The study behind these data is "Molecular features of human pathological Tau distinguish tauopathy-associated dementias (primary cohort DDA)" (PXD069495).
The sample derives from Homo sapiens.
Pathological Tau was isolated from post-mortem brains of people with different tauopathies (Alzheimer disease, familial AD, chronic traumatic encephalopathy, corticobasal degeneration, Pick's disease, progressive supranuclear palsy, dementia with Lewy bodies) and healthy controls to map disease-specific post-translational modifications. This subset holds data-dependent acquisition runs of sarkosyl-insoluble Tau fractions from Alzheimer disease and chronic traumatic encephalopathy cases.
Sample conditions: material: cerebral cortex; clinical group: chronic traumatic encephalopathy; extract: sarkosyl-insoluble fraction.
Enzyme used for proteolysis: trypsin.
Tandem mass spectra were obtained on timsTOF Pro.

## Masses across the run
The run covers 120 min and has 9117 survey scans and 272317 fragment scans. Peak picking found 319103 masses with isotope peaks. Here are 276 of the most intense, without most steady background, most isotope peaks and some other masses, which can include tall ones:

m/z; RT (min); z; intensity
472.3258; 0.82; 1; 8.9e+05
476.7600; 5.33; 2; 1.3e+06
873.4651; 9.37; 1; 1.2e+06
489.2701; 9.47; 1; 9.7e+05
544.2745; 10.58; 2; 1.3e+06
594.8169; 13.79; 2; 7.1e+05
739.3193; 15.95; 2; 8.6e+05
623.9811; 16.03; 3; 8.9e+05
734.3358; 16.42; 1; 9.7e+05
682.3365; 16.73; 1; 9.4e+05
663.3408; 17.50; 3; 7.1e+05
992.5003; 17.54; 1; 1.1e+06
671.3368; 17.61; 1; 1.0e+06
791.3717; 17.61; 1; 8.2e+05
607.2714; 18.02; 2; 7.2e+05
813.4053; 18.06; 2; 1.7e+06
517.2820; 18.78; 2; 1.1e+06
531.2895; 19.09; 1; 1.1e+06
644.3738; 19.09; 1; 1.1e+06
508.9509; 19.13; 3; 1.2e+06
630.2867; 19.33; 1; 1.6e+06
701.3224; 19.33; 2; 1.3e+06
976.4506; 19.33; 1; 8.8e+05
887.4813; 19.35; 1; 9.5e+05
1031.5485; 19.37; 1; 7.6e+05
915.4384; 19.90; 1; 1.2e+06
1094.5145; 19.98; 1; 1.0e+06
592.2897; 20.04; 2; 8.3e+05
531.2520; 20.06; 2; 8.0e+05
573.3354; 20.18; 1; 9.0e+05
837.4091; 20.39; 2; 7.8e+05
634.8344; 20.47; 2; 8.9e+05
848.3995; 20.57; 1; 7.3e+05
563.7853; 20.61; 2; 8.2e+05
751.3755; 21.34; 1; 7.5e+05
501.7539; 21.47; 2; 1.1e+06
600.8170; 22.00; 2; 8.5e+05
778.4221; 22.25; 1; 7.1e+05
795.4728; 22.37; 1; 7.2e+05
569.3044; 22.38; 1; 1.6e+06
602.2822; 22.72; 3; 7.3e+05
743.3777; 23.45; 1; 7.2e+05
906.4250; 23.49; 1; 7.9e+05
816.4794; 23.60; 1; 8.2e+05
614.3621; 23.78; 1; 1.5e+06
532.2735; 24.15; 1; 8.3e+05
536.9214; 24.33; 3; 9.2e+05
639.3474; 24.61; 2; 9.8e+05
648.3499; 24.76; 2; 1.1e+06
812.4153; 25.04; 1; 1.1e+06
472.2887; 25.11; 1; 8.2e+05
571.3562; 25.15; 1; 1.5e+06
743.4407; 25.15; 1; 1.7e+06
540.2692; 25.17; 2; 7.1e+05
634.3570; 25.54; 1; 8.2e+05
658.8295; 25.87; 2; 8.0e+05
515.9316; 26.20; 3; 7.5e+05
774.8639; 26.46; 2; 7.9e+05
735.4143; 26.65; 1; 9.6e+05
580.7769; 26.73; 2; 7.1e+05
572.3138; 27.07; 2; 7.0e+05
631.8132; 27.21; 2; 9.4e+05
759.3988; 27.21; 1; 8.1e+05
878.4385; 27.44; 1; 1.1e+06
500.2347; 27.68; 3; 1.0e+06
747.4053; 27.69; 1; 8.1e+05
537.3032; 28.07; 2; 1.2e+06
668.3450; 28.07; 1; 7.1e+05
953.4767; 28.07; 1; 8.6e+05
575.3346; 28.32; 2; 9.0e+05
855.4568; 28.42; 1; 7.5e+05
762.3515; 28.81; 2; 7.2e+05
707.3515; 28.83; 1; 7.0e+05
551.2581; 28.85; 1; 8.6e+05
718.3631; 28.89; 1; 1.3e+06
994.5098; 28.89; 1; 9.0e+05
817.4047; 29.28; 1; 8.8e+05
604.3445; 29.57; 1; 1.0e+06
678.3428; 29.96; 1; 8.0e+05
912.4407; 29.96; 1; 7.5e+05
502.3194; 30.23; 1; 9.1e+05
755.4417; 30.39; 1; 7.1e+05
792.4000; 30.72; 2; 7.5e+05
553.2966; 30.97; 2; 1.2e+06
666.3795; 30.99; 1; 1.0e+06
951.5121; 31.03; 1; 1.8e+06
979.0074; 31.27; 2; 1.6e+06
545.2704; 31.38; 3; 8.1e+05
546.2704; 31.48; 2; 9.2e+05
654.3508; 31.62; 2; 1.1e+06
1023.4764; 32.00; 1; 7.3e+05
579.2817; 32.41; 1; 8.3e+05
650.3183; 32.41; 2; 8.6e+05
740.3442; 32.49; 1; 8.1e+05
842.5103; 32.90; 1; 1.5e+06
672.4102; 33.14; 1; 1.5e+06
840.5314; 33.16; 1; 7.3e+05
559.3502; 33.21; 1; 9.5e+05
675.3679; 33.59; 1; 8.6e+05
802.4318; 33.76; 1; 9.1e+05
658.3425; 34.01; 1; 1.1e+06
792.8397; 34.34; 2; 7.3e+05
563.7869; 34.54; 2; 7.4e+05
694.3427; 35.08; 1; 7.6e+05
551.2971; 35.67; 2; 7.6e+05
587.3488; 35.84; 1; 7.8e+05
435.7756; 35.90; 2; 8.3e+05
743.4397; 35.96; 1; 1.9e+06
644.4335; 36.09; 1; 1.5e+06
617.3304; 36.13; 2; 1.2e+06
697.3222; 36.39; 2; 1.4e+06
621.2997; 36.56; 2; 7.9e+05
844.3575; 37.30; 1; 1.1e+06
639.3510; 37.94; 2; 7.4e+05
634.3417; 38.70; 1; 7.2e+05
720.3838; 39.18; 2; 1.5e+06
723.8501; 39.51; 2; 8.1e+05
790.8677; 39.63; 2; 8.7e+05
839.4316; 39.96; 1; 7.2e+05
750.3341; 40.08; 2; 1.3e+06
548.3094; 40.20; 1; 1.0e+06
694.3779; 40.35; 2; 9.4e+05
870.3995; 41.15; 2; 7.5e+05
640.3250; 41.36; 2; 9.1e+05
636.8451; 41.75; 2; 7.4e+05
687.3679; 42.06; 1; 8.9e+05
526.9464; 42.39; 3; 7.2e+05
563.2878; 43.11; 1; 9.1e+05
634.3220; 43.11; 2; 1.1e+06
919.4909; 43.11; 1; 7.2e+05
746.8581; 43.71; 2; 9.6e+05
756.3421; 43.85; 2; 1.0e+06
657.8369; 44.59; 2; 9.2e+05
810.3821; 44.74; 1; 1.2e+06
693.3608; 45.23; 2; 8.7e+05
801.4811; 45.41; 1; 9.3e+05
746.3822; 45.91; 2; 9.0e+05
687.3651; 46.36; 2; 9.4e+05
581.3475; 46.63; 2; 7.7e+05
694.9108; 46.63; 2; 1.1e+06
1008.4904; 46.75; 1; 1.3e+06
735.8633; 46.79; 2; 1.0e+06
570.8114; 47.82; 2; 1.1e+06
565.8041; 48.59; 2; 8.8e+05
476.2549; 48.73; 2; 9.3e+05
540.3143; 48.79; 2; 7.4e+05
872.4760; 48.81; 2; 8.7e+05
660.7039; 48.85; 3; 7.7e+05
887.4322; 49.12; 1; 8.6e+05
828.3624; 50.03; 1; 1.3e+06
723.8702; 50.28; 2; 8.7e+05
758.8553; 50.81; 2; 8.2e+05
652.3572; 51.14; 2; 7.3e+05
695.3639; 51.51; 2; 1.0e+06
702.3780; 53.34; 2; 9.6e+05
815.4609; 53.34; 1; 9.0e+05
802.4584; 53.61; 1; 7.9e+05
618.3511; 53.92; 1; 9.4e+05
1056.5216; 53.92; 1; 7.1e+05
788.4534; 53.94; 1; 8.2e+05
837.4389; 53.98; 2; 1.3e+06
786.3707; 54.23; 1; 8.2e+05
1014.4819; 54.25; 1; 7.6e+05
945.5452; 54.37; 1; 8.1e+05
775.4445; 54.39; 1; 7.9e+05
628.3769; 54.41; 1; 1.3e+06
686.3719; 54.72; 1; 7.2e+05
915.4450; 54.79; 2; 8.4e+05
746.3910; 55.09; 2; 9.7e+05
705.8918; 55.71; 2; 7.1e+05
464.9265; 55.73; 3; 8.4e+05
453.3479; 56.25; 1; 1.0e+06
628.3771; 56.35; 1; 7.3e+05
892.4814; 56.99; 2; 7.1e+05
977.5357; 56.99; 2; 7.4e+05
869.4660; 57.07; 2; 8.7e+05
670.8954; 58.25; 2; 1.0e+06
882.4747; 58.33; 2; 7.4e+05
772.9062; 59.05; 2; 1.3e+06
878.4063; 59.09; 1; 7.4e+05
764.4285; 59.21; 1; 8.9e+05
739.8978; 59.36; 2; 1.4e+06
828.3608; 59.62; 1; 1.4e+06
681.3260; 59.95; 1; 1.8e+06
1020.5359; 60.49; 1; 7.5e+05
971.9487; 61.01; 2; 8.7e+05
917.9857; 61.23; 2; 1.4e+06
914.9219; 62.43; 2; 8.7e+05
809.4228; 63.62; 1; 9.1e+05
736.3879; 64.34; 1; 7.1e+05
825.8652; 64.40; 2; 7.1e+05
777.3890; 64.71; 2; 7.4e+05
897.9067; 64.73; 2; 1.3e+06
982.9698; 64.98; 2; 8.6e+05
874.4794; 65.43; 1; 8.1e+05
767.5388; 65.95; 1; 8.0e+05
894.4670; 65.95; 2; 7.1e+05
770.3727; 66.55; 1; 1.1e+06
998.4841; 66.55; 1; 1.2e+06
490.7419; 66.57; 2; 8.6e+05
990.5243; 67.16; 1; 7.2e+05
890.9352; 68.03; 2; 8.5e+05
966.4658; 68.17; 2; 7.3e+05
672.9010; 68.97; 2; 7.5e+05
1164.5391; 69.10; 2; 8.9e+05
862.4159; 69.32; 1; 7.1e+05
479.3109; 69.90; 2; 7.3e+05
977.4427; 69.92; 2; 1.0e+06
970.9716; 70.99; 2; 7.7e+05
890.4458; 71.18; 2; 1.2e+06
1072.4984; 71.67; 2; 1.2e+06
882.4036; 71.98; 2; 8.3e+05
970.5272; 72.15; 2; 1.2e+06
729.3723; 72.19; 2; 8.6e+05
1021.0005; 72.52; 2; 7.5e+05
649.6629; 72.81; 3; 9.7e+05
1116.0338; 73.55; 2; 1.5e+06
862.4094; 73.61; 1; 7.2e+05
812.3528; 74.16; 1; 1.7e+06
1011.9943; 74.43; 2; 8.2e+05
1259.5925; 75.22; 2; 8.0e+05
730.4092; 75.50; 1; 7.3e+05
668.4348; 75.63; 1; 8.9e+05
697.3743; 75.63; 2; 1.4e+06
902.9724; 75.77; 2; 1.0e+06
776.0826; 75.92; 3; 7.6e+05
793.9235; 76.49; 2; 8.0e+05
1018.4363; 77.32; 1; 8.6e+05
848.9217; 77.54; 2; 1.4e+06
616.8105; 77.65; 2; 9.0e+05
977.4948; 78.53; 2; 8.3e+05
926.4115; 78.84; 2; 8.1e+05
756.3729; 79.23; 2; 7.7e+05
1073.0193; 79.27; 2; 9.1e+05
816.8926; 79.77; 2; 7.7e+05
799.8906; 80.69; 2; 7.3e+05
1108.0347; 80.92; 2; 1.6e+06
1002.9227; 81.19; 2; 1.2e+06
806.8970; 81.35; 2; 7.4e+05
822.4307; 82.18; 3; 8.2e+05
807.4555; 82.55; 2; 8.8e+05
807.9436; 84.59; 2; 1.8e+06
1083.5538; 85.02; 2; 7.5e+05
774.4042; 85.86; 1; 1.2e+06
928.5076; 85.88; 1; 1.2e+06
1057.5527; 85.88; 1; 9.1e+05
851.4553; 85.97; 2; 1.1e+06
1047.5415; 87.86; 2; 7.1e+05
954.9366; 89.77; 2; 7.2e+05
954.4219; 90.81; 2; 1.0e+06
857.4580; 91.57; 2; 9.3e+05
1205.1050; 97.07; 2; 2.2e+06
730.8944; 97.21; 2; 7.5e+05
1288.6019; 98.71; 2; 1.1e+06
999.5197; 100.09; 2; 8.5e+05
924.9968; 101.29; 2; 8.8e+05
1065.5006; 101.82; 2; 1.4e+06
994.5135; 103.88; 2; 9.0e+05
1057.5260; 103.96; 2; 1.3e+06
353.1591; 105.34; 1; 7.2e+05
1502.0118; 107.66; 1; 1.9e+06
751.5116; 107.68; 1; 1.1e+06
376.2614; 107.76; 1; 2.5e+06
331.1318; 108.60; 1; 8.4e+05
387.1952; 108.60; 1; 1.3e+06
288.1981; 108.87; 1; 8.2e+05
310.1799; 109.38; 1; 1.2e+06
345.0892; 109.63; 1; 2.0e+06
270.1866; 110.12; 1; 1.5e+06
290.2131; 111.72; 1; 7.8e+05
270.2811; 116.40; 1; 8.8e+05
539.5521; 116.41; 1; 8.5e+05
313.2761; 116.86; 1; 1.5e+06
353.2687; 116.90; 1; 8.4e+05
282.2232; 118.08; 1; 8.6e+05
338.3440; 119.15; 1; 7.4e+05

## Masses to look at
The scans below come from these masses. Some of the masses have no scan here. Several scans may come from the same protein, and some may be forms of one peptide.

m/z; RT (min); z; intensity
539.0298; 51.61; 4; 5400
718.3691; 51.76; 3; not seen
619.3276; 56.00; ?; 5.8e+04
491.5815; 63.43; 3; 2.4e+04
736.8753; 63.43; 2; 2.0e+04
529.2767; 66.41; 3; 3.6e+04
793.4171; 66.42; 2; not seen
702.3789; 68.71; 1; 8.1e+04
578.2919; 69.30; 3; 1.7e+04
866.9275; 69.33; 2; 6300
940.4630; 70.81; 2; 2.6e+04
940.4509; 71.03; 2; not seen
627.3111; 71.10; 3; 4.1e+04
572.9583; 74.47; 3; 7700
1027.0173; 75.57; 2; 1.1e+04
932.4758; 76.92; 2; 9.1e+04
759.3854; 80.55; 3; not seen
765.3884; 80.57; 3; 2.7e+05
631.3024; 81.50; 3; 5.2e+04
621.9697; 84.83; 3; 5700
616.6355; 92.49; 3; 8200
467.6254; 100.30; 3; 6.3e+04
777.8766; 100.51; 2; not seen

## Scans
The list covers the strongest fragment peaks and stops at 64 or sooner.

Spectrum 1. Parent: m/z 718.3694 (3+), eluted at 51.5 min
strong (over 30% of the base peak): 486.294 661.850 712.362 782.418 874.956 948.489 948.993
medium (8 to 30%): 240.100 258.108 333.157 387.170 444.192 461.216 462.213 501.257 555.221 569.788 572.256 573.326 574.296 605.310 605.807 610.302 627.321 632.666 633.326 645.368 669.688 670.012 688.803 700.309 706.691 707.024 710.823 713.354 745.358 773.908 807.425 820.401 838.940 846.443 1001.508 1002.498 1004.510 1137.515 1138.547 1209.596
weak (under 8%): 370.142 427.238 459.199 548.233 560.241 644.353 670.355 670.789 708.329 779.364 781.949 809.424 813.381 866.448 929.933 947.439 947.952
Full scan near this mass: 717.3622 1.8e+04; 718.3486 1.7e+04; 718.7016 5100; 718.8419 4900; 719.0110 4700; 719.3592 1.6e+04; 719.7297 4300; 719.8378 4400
Candidates, best first:
* EQFGQQLLAHGHYASPEIK | very high
Protein: Spectrin alpha chain, non-erythrocytic 1 (SPTAN1, Q13813)
Peak identities:
948.993 y17^2 isotope
874.956 y16^2
948.489 y17^2
712.362 precursor-H2O^3
782.418 y14^2
486.294 y4
661.850 y12^2
632.666 y17^3
461.216 int QFGQ
240.100 b2-H2O
773.908 y14-NH3^2
807.425 y7
444.192 b4-H2O
605.807 b11^2 isotope
569.788 y10^2
1138.547 y10
573.326 y5
605.310 b11^2
501.257 y9^2
846.443 y15^2
333.157 int QFG
1209.596 b11
700.309 b6-H2O
387.170 b3-H2O
1001.508 y9
258.108 b2
572.256 b5-H2O
866.448 y16-NH3^2
644.353 y6
813.381 b7-H2O
947.439 b17^2
459.199 int HYAS

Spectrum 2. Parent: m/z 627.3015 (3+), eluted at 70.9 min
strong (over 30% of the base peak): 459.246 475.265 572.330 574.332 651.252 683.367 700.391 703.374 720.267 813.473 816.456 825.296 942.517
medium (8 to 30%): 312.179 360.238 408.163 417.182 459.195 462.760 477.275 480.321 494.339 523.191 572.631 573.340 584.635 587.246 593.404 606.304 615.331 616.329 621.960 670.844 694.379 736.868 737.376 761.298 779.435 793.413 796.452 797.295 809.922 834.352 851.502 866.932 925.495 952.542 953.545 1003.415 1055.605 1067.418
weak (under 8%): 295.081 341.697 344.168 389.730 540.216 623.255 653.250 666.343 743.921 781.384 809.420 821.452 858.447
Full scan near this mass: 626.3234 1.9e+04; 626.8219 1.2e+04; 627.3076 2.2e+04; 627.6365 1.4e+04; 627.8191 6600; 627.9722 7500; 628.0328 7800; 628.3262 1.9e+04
Candidates, best first:
* M[Oxidation]M[Oxidation]LDQC[Propionamide]LELQLFHR | very high
Protein: Spectrin alpha chain, non-erythrocytic 1 (SPTAN1, Q13813)
Peak identities:
700.391 y5
572.330 y4
813.473 y6
942.517 y7
459.246 y3
651.252 b5
825.296 b6
683.367 y5-NH3
312.179 y2
670.844 y10-NH3^2
1055.605 y8
793.413 y12^2
737.376 y11^2 isotope
925.495 y7-NH3
761.298 b6-CH4SO
523.191 b4
736.868 y11^2
1067.418 b8
462.760 y7-H2O^2
459.195 b4-CH4SO
796.452 y6-NH3
417.182 int C[Propionamide]LE
408.163 b3
615.331 y9^2
866.932 y13^2
797.295 a6
295.081 b2
623.255 a5

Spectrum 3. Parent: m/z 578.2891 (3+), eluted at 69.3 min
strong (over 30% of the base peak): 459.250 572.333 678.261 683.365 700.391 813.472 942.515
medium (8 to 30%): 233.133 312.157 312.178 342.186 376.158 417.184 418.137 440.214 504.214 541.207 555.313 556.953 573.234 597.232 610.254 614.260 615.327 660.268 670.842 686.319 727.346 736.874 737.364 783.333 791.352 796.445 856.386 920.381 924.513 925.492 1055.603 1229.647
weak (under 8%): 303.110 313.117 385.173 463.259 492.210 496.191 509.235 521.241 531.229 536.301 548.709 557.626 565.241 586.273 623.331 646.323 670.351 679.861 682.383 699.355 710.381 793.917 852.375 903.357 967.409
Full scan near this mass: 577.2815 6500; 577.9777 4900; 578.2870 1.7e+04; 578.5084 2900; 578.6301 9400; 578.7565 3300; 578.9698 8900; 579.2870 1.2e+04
Against scan 2, this peptide measures about 147.04 Da lighter. Shared peaks include scan 2's y3, y4, y5, y6, y7, y8, y9^2 and y11^2. Shifted by that mass: that scan's b4 to 376.158 (b3 here), b5 to 504.214 (b4 here), b6 to 678.261 (b5 here), b8 to 920.381 (b7 here).
Candidates, best first:
* M[Oxidation]LDQC[Propionamide]LELQLFHR | very high
Protein: Spectrin alpha chain, non-erythrocytic 1 (SPTAN1, Q13813)
Peak identities:
700.391 y5
572.333 y4
813.472 y6
459.250 y3
942.515 y7
678.261 b5
683.365 y5-NH3
614.260 b5-CH4SO
312.178 y2
920.381 b7
504.214 b4
1055.603 y8
376.158 b3
615.327 y9^2
856.386 b7-CH4SO
924.513 y7-H2O
925.492 y7-NH3
736.874 y11^2
796.445 y6-NH3
418.137 int DQC[Propionamide]
670.842 y10-NH3^2
417.184 int C[Propionamide]LE
727.346 b6-CH4SO
342.186 y5-NH3^2
1229.647 y9
555.313 y4-NH3
440.214 b4-CH4SO
233.133 a2
312.157 b3-CH4SO
791.352 b6
670.351 y10-H2O^2
903.357 b7-NH3

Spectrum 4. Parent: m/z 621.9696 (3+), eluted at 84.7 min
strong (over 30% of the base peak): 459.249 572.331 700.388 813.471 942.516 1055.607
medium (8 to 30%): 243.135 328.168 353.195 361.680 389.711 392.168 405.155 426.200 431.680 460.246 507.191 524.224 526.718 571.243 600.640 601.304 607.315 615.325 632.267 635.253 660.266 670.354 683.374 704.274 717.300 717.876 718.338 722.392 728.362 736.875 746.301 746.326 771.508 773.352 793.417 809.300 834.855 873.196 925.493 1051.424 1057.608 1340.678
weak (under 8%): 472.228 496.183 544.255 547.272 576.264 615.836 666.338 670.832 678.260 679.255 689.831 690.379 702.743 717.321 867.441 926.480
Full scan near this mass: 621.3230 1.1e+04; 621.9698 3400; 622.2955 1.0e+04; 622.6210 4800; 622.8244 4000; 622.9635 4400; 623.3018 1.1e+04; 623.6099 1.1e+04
Compared with scan 2, the neutral mass is about 16.00 Da lighter. The peaks in common include scan 2's y4, y5, y6, y7, y8, y9^2, y11^2 and y12^2. Moved by the same mass: scan 2's b3 to 392.168, b4 to 507.191, b5 to 635.253, b6 to 809.300, b8 to 1051.424.
Candidates, best first:
* M[Oxidation]MLDQC[Propionamide]LELQLFHR | high
* MM[Oxidation]LDQC[Propionamide]LELQLFHR | very low
Too few site-determining ions to place the modification firmly.
Protein: Spectrin alpha chain, non-erythrocytic 1 (SPTAN1, Q13813)
Peak identities for the first candidate:
700.388 y5
572.331 y4
813.471 y6
942.516 y7
459.249 y3
1055.607 y8
793.417 y12^2
670.354 y10-H2O^2
809.300 b6
635.253 b5
507.191 b4
392.168 b3
736.875 y11^2
600.640 precursor-CH4SO^3
728.362 y11-NH3^2
925.493 y7-NH3
615.325 y9^2
1340.678 y10-NH3
683.374 y5-NH3
1051.424 b8
328.168 b3-CH4SO
243.135 int LE
670.832 y10-NH3^2

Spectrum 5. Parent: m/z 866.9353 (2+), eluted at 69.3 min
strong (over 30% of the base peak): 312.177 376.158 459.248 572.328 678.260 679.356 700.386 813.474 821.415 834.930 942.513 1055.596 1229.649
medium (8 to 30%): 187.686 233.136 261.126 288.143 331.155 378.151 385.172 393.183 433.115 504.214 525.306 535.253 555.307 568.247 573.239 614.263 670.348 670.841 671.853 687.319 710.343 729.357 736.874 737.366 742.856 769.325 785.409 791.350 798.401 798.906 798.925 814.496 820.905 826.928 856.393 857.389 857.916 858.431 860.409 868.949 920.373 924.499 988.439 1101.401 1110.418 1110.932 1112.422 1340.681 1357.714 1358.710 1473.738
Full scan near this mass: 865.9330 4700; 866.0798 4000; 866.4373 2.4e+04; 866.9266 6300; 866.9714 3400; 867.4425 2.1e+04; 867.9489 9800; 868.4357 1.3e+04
The same neutral mass as scan 3, at another charge and at about the same time. The peaks in common include that scan's y3, y4, y5, y6, y7, y8, y9 and y11^2.
Candidates, best first:
* M[Oxidation]LDQC[Propionamide]LELQLFHR | very high
Protein: Spectrin alpha chain, non-erythrocytic 1 (SPTAN1, Q13813)
Peak identities:
942.513 y7
459.248 y3
572.328 y4
813.474 y6
834.930 precursor-CH4SO^2
700.386 y5
678.260 b5
1055.596 y8
1229.649 y9
376.158 b3
679.356 y10^2
312.177 y2
858.431 precursor-NH3^2
670.348 y10-H2O^2
736.874 y11^2
504.214 b4
614.263 b5-CH4SO
261.126 b2
924.499 y7-H2O
670.841 y10-NH3^2
233.136 a2
920.373 b7
791.350 b6
1340.681 y10-NH3
857.916 precursor-H2O^2
1357.714 y10
555.307 y4-NH3
856.393 b7-CH4SO

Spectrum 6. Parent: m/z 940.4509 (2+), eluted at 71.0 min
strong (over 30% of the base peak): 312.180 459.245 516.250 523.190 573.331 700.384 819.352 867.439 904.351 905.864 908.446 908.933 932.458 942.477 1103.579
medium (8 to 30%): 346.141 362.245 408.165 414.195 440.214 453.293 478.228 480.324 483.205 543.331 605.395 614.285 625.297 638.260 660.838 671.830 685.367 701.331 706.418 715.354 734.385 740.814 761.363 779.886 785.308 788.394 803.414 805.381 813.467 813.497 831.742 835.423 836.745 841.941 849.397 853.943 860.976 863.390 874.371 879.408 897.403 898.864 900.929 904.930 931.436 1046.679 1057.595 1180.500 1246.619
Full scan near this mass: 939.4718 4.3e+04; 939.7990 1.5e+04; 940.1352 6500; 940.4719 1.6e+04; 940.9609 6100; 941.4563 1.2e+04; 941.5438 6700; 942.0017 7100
The same neutral mass as scan 2, in a different charge state and at about the same time. Shared peaks include scan 2's b3, b4, y2, y3, y5 and y6.
Candidates, best first:
* M[Oxidation]M[Oxidation]LDQC[Propionamide]LELQLFHR | high
Protein: Spectrin alpha chain, non-erythrocytic 1 (SPTAN1, Q13813)
Peak identities:
908.446 precursor-CH4SO^2
459.245 y3
312.180 y2
700.384 y5
523.190 b4
931.436 precursor-H2O^2
813.467 y6
408.165 b3
1180.500 b9
874.371 b7-CH4SO

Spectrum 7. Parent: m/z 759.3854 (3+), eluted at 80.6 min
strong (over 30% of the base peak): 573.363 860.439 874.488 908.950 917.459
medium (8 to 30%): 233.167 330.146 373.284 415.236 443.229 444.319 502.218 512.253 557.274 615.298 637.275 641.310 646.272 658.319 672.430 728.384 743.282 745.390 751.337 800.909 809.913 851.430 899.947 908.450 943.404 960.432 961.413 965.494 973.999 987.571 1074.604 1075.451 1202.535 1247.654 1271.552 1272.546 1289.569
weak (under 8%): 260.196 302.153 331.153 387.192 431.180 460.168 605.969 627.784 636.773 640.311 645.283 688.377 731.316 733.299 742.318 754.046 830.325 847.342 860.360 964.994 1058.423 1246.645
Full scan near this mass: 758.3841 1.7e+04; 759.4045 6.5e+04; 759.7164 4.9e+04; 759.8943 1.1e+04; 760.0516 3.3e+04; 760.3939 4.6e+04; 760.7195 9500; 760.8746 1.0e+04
Candidates, best first:
* [Glu->pyro-Glu]-EAFLNTEDKGDSLDSVEALIK | moderate
Protein: Spectrin alpha chain, non-erythrocytic 1 (SPTAN1, Q13813), if the peptide is right
Peak identities:
874.488 y8
917.459 y17^2
860.439 y16^2
908.950 y17-NH3^2
573.363 y5
908.450 y17-H2O^2
415.236 a4
672.430 y6
443.229 b4
1289.569 b12
809.913 y15^2
444.319 y4
330.146 b3
658.319 b6
1272.546 b12-NH3
987.571 y9
1074.604 y10
745.390 y14^2
851.430 y16-H2O^2
557.274 b5
1202.535 b11
965.494 y18-NH3^2
973.999 y18^2
373.284 y3
1247.654 y12 isotope
1271.552 b12-H2O
637.275 b12-NH3^2 isotope
800.909 y15-H2O^2
460.168 int NTED
302.153 a3
1246.645 y12
431.180 int DSLD
645.283 b12^2
636.773 b12-NH3^2
260.196 y2
640.311 b6-H2O
964.994 y18-H2O^2

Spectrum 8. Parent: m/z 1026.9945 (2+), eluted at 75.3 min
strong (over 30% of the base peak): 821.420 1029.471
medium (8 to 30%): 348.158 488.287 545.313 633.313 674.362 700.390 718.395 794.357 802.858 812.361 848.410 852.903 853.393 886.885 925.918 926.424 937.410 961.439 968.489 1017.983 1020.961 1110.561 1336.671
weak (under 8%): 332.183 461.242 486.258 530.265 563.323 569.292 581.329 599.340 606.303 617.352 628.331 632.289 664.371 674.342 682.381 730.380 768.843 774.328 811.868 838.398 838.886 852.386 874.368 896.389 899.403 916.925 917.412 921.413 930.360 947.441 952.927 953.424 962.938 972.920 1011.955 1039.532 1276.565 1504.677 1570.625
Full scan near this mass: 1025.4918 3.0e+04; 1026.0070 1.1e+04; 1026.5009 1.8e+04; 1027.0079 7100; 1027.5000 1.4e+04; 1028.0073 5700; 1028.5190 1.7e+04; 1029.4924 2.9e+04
Candidates, best first:
* EAFLNTEDKGDSLDSVEAL | moderate
Protein: Spectrin alpha chain, non-erythrocytic 1 (SPTAN1, Q13813), if the peptide is right
Peak identities:
802.858 b15-H2O^2
926.424 b17^2 isotope
348.158 b3
1017.983 precursor-H2O^2
925.918 b17^2
633.313 y6
961.439 b18^2
811.868 b15^2
917.412 b17-NH3^2
461.242 b4
953.424 b18-NH3^2 isotope
332.183 y3
916.925 b17-H2O^2
952.927 b18-NH3^2

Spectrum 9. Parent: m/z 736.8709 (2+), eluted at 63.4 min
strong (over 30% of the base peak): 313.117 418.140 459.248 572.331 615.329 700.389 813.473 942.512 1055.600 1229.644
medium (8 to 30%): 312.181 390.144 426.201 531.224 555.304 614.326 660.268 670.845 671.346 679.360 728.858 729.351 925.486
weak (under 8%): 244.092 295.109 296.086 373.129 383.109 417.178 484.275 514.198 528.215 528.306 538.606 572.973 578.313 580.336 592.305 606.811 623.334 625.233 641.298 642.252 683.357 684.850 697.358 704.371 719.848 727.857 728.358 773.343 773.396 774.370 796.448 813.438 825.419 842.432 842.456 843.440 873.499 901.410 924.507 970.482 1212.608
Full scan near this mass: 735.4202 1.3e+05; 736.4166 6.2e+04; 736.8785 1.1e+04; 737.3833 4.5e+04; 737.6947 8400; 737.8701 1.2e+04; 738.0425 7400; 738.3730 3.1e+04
Against scan 3, this peptide measures about 260.12 Da lighter. Recurring here: scan 3's y3, y4, y5, y6, y7, y8, y9 and y9^2. Moved by the same mass: scan 3's b4 to 244.092 (b2 here), b5 to 418.140 (b3 here), b6 to 531.224 (b4 here), b7 to 660.268 (b5 here).
Candidates, best first:
* DQC[Propionamide]LELQLFHR | very high
Protein: Spectrin alpha chain, non-erythrocytic 1 (SPTAN1, Q13813)
Peak identities:
942.512 y7
813.473 y6
1055.600 y8
700.389 y5
418.140 b3
459.248 y3
572.331 y4
1229.644 y9
615.329 y9^2
312.181 y2
925.486 y7-NH3
660.268 b5
531.224 b4
555.304 y4-NH3
679.360 y10^2
728.858 precursor-NH3^2 isotope
390.144 a3
671.346 y10-NH3^2 isotope
670.845 y10-NH3^2
773.343 b6
901.410 b7
924.507 y7-H2O
796.448 y6-NH3
728.358 precursor-NH3^2
417.178 int C[Propionamide]LE
514.198 b4-NH3
683.357 y5-NH3
642.252 b5-H2O
727.857 precursor-H2O^2
244.092 b2
641.298 b10-NH3^2
528.306 y8^2
606.811 y9-NH3^2
484.275 int LELQ
1212.608 y9-NH3

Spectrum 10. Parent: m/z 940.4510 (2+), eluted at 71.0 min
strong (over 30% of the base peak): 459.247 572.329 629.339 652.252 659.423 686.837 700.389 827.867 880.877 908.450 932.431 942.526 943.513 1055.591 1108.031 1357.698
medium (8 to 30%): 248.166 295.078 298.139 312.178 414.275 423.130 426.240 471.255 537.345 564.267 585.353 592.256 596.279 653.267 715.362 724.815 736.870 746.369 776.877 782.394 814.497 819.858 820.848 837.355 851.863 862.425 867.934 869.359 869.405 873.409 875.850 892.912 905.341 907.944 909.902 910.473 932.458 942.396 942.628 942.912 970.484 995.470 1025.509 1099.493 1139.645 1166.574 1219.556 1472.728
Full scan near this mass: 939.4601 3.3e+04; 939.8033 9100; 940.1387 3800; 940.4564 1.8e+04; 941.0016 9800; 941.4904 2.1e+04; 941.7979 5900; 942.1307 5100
Same precursor as scan 6 and at about the same time. The peaks in common include scan 6's y2, y3 and y5.
Candidates, best first:
* M[Oxidation]M[Oxidation]LDQC[Propionamide]LELQLFHR | very high
Protein: Spectrin alpha chain, non-erythrocytic 1 (SPTAN1, Q13813)
Peak identities:
908.450 precursor-CH4SO^2
459.247 y3
572.329 y4
1055.591 y8
700.389 y5
1357.698 y10
942.526 y7
312.178 y2
1472.728 y11
736.870 y11^2
295.078 b2

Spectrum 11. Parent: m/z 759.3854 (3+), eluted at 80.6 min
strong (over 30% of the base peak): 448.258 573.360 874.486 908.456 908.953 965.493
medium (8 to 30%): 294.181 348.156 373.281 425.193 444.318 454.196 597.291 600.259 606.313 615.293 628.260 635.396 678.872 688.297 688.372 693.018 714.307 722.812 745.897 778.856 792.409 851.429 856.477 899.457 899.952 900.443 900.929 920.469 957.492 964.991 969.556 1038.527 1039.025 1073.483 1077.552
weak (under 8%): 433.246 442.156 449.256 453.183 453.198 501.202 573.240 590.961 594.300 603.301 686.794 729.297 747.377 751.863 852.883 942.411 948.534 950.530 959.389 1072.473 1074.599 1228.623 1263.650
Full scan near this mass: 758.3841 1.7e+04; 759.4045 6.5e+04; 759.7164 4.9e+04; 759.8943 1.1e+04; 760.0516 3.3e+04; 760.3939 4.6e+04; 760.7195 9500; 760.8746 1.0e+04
Candidates, best first:
* EAFLNTEDKGD[Dehydrated]SLDSVEALIK | low
* EAFLNTEDKGDS[Dehydrated]LDSVEALIK | very low
* EAFLNT[Dehydrated]EDKGDSLDSVEALIK | very low
Too few site-determining ions to place the modification firmly.
Protein: Spectrin alpha chain, non-erythrocytic 1 (SPTAN1, Q13813), if the peptide is right
Peak identities for the first candidate:
908.953 y17^2 isotope
908.456 y17^2
874.486 y8
965.493 y18^2 isotope
573.360 y5
348.156 b3
964.991 y18^2
444.318 y4
856.477 y8-H2O
851.429 y16^2
373.281 y3
606.313 y12-NH3^2
1038.527 y19^2
678.872 y13^2
969.556 y9-H2O
1074.599 y10

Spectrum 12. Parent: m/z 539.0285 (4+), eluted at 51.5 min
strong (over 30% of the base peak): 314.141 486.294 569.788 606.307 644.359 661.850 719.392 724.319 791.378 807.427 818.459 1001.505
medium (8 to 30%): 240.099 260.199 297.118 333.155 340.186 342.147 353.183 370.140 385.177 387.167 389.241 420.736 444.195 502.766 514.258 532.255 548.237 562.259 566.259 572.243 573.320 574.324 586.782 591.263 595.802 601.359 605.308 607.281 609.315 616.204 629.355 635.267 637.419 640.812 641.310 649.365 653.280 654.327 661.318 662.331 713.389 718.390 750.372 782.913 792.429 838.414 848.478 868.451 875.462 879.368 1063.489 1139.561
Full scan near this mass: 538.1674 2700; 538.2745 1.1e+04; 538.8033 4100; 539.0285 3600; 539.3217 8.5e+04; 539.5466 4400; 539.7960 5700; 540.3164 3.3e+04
Same neutral mass as scan 1, in a different charge state and at about the same time. The peaks in common include that scan's b11^2, y4, y5, y6, y7, y9, y10^2 and y12^2.
Candidates, best first:
* EQFGQQLLAHGHYASPEIK | very high
Protein: Spectrin alpha chain, non-erythrocytic 1 (SPTAN1, Q13813)
Peak identities:
661.850 y12^2
486.294 y4
1001.505 y9
644.359 y6
569.788 y10^2
807.427 y7
387.167 b3-H2O
605.308 b11^2
718.390 y13^2
333.155 int QFG
240.099 b2-H2O
444.195 b4-H2O
572.243 b5-H2O
389.241 y3
573.320 y5
340.186 int PEI
260.199 y2

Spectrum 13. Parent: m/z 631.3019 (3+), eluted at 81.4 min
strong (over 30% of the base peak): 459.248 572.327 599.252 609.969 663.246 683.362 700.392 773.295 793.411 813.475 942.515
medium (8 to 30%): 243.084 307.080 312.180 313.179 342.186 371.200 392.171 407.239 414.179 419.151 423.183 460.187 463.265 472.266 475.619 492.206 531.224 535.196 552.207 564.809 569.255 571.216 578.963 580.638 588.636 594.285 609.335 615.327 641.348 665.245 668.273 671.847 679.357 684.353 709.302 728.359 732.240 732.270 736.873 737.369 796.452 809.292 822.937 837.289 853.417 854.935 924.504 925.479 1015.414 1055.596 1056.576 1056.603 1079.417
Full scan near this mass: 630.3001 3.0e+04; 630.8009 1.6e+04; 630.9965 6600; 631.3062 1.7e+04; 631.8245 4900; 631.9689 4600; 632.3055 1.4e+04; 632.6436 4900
Compared with scan 10, the neutral mass is about 12.00 Da heavier. The peaks in common include scan 10's y2, y3, y4, y5, y7, y8 and y11^2. Shifted by that mass: scan 10's b2 to 307.080.
Candidates, best first:
* [Formyl]-M[Oxidation]MLDQC[Propionamide]LELQLFHR | moderate
* [Formyl]-MM[Oxidation]LDQC[Propionamide]LELQLFHR | very low
Too few site-determining ions to place the modification firmly.
Protein: Spectrin alpha chain, non-erythrocytic 1 (SPTAN1, Q13813)
Peak identities for the first candidate:
813.475 y6
700.392 y5
572.327 y4
942.515 y7
459.248 y3
663.246 b5
609.969 precursor-CH4SO^3
599.252 b5-CH4SO
773.295 b6-CH4SO
793.411 y12^2
683.362 y5-NH3
737.369 y11^2 isotope
535.196 b4
837.289 b6
736.873 y11^2
342.186 y5-NH3^2
924.504 y7-H2O
1079.417 b8
307.080 b2
392.171 a3
679.357 y10^2
1055.596 y8
615.327 y9^2
407.239 y6^2
925.479 y7-NH3
728.359 y11-NH3^2
312.180 y2
796.452 y6-NH3
531.224 int LDQC[Propionamide]

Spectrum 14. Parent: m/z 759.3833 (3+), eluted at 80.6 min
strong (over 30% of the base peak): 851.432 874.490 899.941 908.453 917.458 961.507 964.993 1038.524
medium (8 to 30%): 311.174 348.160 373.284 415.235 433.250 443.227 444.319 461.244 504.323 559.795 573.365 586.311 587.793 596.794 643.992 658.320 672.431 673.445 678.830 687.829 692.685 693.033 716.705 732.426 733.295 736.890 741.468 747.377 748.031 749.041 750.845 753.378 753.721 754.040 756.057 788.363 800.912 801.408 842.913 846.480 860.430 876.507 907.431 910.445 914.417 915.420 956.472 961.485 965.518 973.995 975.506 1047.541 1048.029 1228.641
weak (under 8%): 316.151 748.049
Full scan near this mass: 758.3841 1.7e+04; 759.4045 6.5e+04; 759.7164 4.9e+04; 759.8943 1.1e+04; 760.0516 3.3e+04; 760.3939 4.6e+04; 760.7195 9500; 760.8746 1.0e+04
Candidates, best first: unidentified

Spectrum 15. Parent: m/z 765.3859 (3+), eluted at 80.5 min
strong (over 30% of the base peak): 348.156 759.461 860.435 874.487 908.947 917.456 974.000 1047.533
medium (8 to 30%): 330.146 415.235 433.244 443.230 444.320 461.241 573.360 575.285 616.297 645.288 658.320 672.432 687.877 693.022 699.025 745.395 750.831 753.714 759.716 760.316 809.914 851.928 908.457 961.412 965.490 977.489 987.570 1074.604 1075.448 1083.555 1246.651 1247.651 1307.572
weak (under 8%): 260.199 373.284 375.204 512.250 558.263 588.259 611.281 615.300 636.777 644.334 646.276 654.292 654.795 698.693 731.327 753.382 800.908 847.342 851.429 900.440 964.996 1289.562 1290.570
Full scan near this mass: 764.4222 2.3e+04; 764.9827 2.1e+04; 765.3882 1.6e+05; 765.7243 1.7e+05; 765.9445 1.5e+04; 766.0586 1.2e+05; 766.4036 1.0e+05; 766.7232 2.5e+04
Candidates, best first:
* EAFLNTEDKGDSLDSVEALIK | very high
Protein: Spectrin alpha chain, non-erythrocytic 1 (SPTAN1, Q13813)
Peak identities:
917.456 y17^2
874.487 y8
974.000 y18^2
759.461 y7
860.435 y16^2
1047.533 y19^2
348.156 b3
908.947 y17-NH3^2
573.360 y5
672.432 y6
809.914 y15^2
908.457 y17-H2O^2
330.146 b3-H2O
745.395 y14^2
443.230 b4-H2O
658.320 b6-H2O
987.570 y9
444.320 y4
645.288 b12-H2O^2
1074.604 y10
965.490 y18-NH3^2
1307.572 b12
687.877 y13^2
461.241 b4
1247.651 y12 isotope
699.025 y19^3 isotope
575.285 b5
433.244 a4
1246.651 y12
851.928 y16-NH3^2
759.716 precursor-NH3^3
260.199 y2
375.204 int FLN
800.908 y15-H2O^2
851.429 y16-H2O^2
654.795 b12^2 isotope
373.284 y3
1290.570 b12-H2O isotope
654.292 b12^2
698.693 y19^3
964.996 y18-H2O^2
1289.562 b12-H2O

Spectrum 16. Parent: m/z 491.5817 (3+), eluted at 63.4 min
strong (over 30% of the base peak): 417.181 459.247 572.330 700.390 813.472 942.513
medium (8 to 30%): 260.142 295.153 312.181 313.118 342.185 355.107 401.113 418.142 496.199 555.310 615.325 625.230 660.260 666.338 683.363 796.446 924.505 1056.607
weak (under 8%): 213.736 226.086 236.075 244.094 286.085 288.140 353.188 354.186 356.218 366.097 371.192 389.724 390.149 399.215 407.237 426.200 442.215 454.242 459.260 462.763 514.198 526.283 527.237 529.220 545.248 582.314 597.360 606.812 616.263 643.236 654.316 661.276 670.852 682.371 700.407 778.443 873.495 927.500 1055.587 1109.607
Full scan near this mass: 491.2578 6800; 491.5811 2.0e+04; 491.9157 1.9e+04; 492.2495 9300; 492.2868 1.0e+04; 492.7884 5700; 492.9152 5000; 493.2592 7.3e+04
The same neutral mass as scan 9, in a different charge state and at about the same time. Shared peaks include scan 9's y2, y3, y4, y5, y6, y7, y8 and y9^2.
Candidates, best first:
* DQC[Propionamide]LELQLFHR | very high
Protein: Spectrin alpha chain, non-erythrocytic 1 (SPTAN1, Q13813)
Peak identities:
572.330 y4
700.390 y5
459.247 y3
942.513 y7
813.472 y6
417.181 int C[Propionamide]LE
683.363 y5-NH3
312.181 y2
555.310 y4-NH3
418.142 b3
796.446 y6-NH3
660.260 b5
295.153 y2-NH3
260.142 int C[Propionamide]L-CO
401.113 b3-NH3
615.325 y9^2
924.505 y7-H2O
342.185 y5-NH3^2
442.215 y3-NH3
288.140 int C[Propionamide]L
371.192 int ELQ
643.236 b5-NH3
356.218 int LEL
244.094 b2
606.812 y9-NH3^2
462.763 y7-H2O^2
514.198 b4-NH3
407.237 y6^2
670.852 y10-NH3^2
1055.587 y8
390.149 a3
226.086 b2-H2O

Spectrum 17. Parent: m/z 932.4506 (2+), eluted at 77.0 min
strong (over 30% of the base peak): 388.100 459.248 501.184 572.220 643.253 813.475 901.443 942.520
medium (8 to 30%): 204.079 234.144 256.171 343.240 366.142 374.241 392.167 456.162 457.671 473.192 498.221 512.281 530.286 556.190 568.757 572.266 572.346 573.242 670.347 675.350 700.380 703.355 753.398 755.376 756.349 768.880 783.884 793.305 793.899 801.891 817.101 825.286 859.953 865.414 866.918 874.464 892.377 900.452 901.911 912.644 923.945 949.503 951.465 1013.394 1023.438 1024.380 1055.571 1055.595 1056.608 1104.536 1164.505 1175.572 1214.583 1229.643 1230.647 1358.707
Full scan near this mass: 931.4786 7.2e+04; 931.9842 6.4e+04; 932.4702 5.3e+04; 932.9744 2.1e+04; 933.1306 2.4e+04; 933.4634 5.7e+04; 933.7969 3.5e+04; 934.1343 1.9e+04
Same neutral mass as scan 4, at another charge, but 8 min earlier. A modification may sit on another residue here, which would move the fragments between the two sites. Shared peaks include scan 4's b3, y3, y5, y6, y7 and y8.
Candidates, best first:
* MM[Oxidation]LDQC[Propionamide]LELQLFHR | moderate
* M[Oxidation]MLDQC[Propionamide]LELQLFHR | very low
Too few site-determining ions to place the modification firmly.
Protein: Spectrin alpha chain, non-erythrocytic 1 (SPTAN1, Q13813)
Peak identities for the first candidate:
813.475 y6
459.248 y3
942.520 y7
900.452 precursor-CH4SO^2
392.167 b3
1164.505 b9
1055.595 y8
866.918 y13^2
923.945 precursor-NH3^2
1229.643 y9
700.380 y5
670.347 y10-H2O^2

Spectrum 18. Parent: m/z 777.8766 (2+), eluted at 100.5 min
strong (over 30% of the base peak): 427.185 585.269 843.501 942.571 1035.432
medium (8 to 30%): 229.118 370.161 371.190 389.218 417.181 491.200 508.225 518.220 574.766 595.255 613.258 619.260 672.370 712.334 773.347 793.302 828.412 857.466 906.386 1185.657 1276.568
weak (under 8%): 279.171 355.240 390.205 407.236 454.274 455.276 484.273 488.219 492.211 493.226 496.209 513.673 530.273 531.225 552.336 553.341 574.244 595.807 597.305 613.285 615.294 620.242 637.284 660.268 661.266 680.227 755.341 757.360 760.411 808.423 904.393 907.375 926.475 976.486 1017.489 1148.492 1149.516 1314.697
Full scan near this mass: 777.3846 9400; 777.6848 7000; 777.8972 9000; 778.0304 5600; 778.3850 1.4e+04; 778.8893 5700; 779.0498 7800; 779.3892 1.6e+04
Candidates, best first:
* MMLDQC[Propionamide]LELQLF | very high
Protein: Spectrin alpha chain, non-erythrocytic 1 (SPTAN1, Q13813)
Peak identities:
1035.432 b8
793.302 b6
1276.568 b10
619.260 b5
906.386 b7
389.218 y3-H2O
491.200 b4
390.205 y3-NH3
407.236 y3
279.171 y2
1148.492 b9

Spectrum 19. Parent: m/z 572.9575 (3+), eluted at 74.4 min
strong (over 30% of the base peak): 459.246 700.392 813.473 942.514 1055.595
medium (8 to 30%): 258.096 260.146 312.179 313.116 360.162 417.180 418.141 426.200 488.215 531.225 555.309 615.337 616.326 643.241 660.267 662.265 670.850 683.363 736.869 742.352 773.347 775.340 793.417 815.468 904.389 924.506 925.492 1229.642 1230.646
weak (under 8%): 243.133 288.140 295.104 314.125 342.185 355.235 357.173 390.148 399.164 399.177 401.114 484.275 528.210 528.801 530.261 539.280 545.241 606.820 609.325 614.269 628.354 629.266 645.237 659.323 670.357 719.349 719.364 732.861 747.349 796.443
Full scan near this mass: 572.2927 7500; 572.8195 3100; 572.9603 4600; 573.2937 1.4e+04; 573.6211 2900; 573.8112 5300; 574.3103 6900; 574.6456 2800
Against scan 3, this peptide measures about 15.99 Da lighter. The peaks in common include that scan's y3, y5, y6, y7, y8, y9, y9^2 and y11^2. Shifted by that mass: that scan's b3 to 360.162, b4 to 488.215, b5 to 662.265, b6 to 775.340, b7 to 904.389.
Candidates, best first:
* MLDQC[Propionamide]LELQLFHR | very high
Protein: Spectrin alpha chain, non-erythrocytic 1 (SPTAN1, Q13813)
Peak identities:
700.392 y5
813.473 y6
942.514 y7
459.246 y3
1055.595 y8
670.850 y10-NH3^2
736.869 y11^2
683.363 y5-NH3
418.141 int DQC[Propionamide]
312.179 y2
417.180 int C[Propionamide]LE
1230.646 y9 isotope
1229.642 y9
925.492 y7-NH3
904.389 b7
662.265 b5
793.417 y12^2
488.215 b4
531.225 int LDQC[Propionamide]
360.162 b3
615.337 y9^2
924.506 y7-H2O
555.309 y4-NH3
775.340 b6
645.237 b5-NH3
545.241 int QC[Propionamide]LE
796.443 y6-NH3
243.133 int LE
288.140 int C[Propionamide]L
606.820 y9-NH3^2
747.349 a6
530.261 int C[Propionamide]LEL
670.357 y10-H2O^2
342.185 y5-NH3^2
355.235 int LQL
484.275 int LELQ

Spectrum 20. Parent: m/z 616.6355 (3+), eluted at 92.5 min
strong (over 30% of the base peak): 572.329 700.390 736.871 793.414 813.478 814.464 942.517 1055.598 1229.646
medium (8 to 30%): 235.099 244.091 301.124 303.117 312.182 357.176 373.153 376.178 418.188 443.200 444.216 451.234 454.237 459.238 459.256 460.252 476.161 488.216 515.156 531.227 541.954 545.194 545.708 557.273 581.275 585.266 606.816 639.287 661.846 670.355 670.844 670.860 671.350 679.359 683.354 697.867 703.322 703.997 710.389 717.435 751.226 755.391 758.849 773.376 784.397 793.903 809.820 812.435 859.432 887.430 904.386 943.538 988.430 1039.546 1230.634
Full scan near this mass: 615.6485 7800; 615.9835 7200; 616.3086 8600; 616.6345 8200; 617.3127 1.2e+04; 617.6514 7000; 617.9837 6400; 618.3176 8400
Compared with scan 4, this peptide measures about 16.00 Da lighter. Recurring here: that scan's y3, y4, y5, y6, y7, y8, y11^2 and y12^2.
Candidates, best first:
* MMLDQC[Propionamide]LELQLFHR | very high
Protein: Spectrin alpha chain, non-erythrocytic 1 (SPTAN1, Q13813)
Peak identities:
572.329 y4
700.390 y5
942.517 y7
736.871 y11^2
813.478 y6
793.414 y12^2
1055.598 y8
1229.646 y9
357.176 int LDQ
244.091 int DQ
376.178 b3
679.359 y10^2
671.350 y10-NH3^2 isotope
784.397 y12-H2O^2
312.182 y2
683.354 y5-NH3
670.355 y10-H2O^2
670.860 y10-H2O^2 isotope
459.238 y3
531.227 int LDQC[Propionamide]
670.844 y10-NH3^2
488.216 int MLDQ
606.816 y9-NH3^2

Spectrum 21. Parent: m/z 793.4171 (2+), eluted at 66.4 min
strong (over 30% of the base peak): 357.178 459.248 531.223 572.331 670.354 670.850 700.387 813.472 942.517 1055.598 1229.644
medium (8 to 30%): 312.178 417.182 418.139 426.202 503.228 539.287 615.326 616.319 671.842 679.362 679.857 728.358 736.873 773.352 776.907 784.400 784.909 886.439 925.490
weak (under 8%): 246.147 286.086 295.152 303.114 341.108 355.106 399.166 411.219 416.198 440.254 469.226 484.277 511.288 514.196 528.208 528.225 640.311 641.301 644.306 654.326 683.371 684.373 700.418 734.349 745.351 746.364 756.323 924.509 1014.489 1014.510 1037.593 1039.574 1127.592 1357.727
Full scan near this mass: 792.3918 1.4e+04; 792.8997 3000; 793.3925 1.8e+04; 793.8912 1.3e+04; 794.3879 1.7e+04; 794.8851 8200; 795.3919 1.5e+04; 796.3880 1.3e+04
Compared with scan 9, the neutral mass is about 113.09 Da heavier. The peaks in common include scan 9's y4, y5, y6, y7, y8, y9, y9^2 and y10^2. Moved by the same mass: that scan's b2 to 357.178 (b3 here), b3 to 531.223 (b4 here), b4 to 644.306 (b5 here), b5 to 773.352 (b6 here), b6 to 886.439 (b7 here).
Candidates, best first:
* LDQC[Propionamide]LELQLFHR | very high
Protein: Spectrin alpha chain, non-erythrocytic 1 (SPTAN1, Q13813)
Peak identities:
942.517 y7
813.472 y6
700.387 y5
1055.598 y8
572.331 y4
459.248 y3
670.850 y10-NH3^2
1229.644 y9
357.178 b3
531.223 b4
670.354 y10-H2O^2
773.352 b6
784.909 precursor-NH3^2
736.873 y11^2
312.178 y2
503.228 a4
679.362 y10^2
615.326 y9^2
417.182 int C[Propionamide]LE
925.490 y7-NH3
418.139 int DQC[Propionamide]
728.358 y11-NH3^2
784.400 precursor-H2O^2
886.439 b7
303.114 int QC[Propionamide]
416.198 int QC[Propionamide]L
756.323 b6-NH3
745.351 a6
1014.489 b8
644.306 b5
514.196 b4-NH3
683.371 y5-NH3
295.152 y2-NH3
1357.727 y10
1037.593 y8-H2O
924.509 y7-H2O
1127.592 b9
484.277 int LELQ

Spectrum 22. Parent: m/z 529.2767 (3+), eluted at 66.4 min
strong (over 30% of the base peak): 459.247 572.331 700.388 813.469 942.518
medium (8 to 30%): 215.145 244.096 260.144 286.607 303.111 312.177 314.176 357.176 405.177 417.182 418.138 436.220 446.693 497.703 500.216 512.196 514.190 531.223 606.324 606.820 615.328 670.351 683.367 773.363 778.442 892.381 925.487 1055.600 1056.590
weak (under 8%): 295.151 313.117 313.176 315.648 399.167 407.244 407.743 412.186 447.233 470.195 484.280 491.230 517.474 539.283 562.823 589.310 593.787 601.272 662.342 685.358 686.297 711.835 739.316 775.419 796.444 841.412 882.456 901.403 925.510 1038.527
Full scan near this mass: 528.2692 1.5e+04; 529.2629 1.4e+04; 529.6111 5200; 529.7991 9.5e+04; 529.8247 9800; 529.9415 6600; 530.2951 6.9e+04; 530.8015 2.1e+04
Same neutral mass as scan 21, at another charge and at about the same time. The peaks in common include that scan's y2, y3, y4, y5, y6, y7, y8 and y9^2.
Candidates, best first:
* LDQC[Propionamide]LELQLFHR | very high
Protein: Spectrin alpha chain, non-erythrocytic 1 (SPTAN1, Q13813)
Peak identities:
700.388 y5
572.331 y4
813.469 y6
942.518 y7
459.247 y3
312.177 y2
683.367 y5-NH3
1055.600 y8
615.328 y9^2
670.351 y10-H2O^2
417.182 int C[Propionamide]LE
418.138 int DQC[Propionamide]
773.363 b6
531.223 b4
357.176 b3
303.111 int QC[Propionamide]
606.820 y9-NH3^2
925.487 y7-NH3
514.190 b4-NH3
606.324 y9-H2O^2
295.151 y2-NH3
407.244 y6^2
484.280 int LELQ
796.444 y6-NH3
399.167 int C[Propionamide]LE-H2O

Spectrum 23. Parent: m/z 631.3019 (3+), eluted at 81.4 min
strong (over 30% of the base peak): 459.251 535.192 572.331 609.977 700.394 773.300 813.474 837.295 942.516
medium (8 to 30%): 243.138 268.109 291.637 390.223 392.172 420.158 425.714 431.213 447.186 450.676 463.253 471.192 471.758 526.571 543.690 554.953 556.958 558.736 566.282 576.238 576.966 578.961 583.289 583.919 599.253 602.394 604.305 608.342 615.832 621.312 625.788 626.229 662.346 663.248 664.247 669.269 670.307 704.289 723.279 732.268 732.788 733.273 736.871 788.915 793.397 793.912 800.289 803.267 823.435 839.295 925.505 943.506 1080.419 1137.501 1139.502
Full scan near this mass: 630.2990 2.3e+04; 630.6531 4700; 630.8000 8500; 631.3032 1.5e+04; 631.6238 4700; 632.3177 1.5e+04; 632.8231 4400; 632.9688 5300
Against scan 10, the neutral mass is about 12.00 Da heavier. Shared peaks include scan 10's y3, y4, y5, y7 and y11^2.
Candidates, best first:
* [Formyl]-M[Oxidation]MLDQC[Propionamide]LELQLFHR | moderate
* [Formyl]-MM[Oxidation]LDQC[Propionamide]LELQLFHR | very low
Too few site-determining ions to place the modification firmly.
Protein: Spectrin alpha chain, non-erythrocytic 1 (SPTAN1, Q13813)
Peak identities for the first candidate:
813.474 y6
700.394 y5
942.516 y7
572.331 y4
459.251 y3
837.295 b6
773.300 b6-CH4SO
535.192 b4
392.172 a3
471.192 b4-CH4SO
736.871 y11^2
599.253 b5-CH4SO
663.248 b5
420.158 b3
471.758 y7^2
793.397 y12^2
463.253 y7-NH3^2
925.505 y7-NH3

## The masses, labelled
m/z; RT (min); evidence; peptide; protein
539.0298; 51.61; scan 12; EQFGQQLLAHGHYASPEIK; SPTAN1
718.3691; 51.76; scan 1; EQFGQQLLAHGHYASPEIK; SPTAN1
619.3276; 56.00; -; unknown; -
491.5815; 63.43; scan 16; DQC[Propionamide]LELQLFHR; SPTAN1
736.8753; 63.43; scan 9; DQC[Propionamide]LELQLFHR; SPTAN1
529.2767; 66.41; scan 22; LDQC[Propionamide]LELQLFHR; SPTAN1
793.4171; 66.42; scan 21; LDQC[Propionamide]LELQLFHR; SPTAN1
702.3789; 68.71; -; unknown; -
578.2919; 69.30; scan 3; M[Oxidation]LDQC[Propionamide]LELQLFHR; SPTAN1
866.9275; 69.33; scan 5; M[Oxidation]LDQC[Propionamide]LELQLFHR; SPTAN1
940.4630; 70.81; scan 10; M[Oxidation]M[Oxidation]LDQC[Propionamide]LELQLFHR; SPTAN1
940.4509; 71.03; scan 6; M[Oxidation]M[Oxidation]LDQC[Propionamide]LELQLFHR; SPTAN1
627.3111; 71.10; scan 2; M[Oxidation]M[Oxidation]LDQC[Propionamide]LELQLFHR; SPTAN1
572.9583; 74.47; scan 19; MLDQC[Propionamide]LELQLFHR; SPTAN1
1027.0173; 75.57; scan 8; EAFLNTEDKGDSLDSVEAL (uncertain); SPTAN1, if the peptide is right
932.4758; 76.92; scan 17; MM[Oxidation]LDQC[Propionamide]LELQLFHR (site uncertain); SPTAN1
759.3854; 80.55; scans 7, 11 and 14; [Glu->pyro-Glu]-EAFLNTEDKGDSLDSVEALIK (uncertain); SPTAN1, if the peptide is right
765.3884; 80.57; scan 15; EAFLNTEDKGDSLDSVEALIK; SPTAN1
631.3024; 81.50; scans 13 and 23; [Formyl]-M[Oxidation]MLDQC[Propionamide]LELQLFHR (site uncertain); SPTAN1
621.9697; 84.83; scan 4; M[Oxidation]MLDQC[Propionamide]LELQLFHR (site uncertain); SPTAN1
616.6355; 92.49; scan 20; MMLDQC[Propionamide]LELQLFHR; SPTAN1
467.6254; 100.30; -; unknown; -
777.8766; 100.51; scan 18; MMLDQC[Propionamide]LELQLF; SPTAN1

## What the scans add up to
- Scans 1, 2, 3, 4, 5, 6, 9, 10, 12, 13, 15, 16, 17, 18, 19, 20, 21, 22 and 23: 7 peptides of Spectrin alpha chain, non-erythrocytic 1 (SPTAN1, Q13813). These scans cover residues 1399-1417, 1439-1452 and 1465-1485 of its 2472 residues. Scans 7, 8 and 11 may belong here too.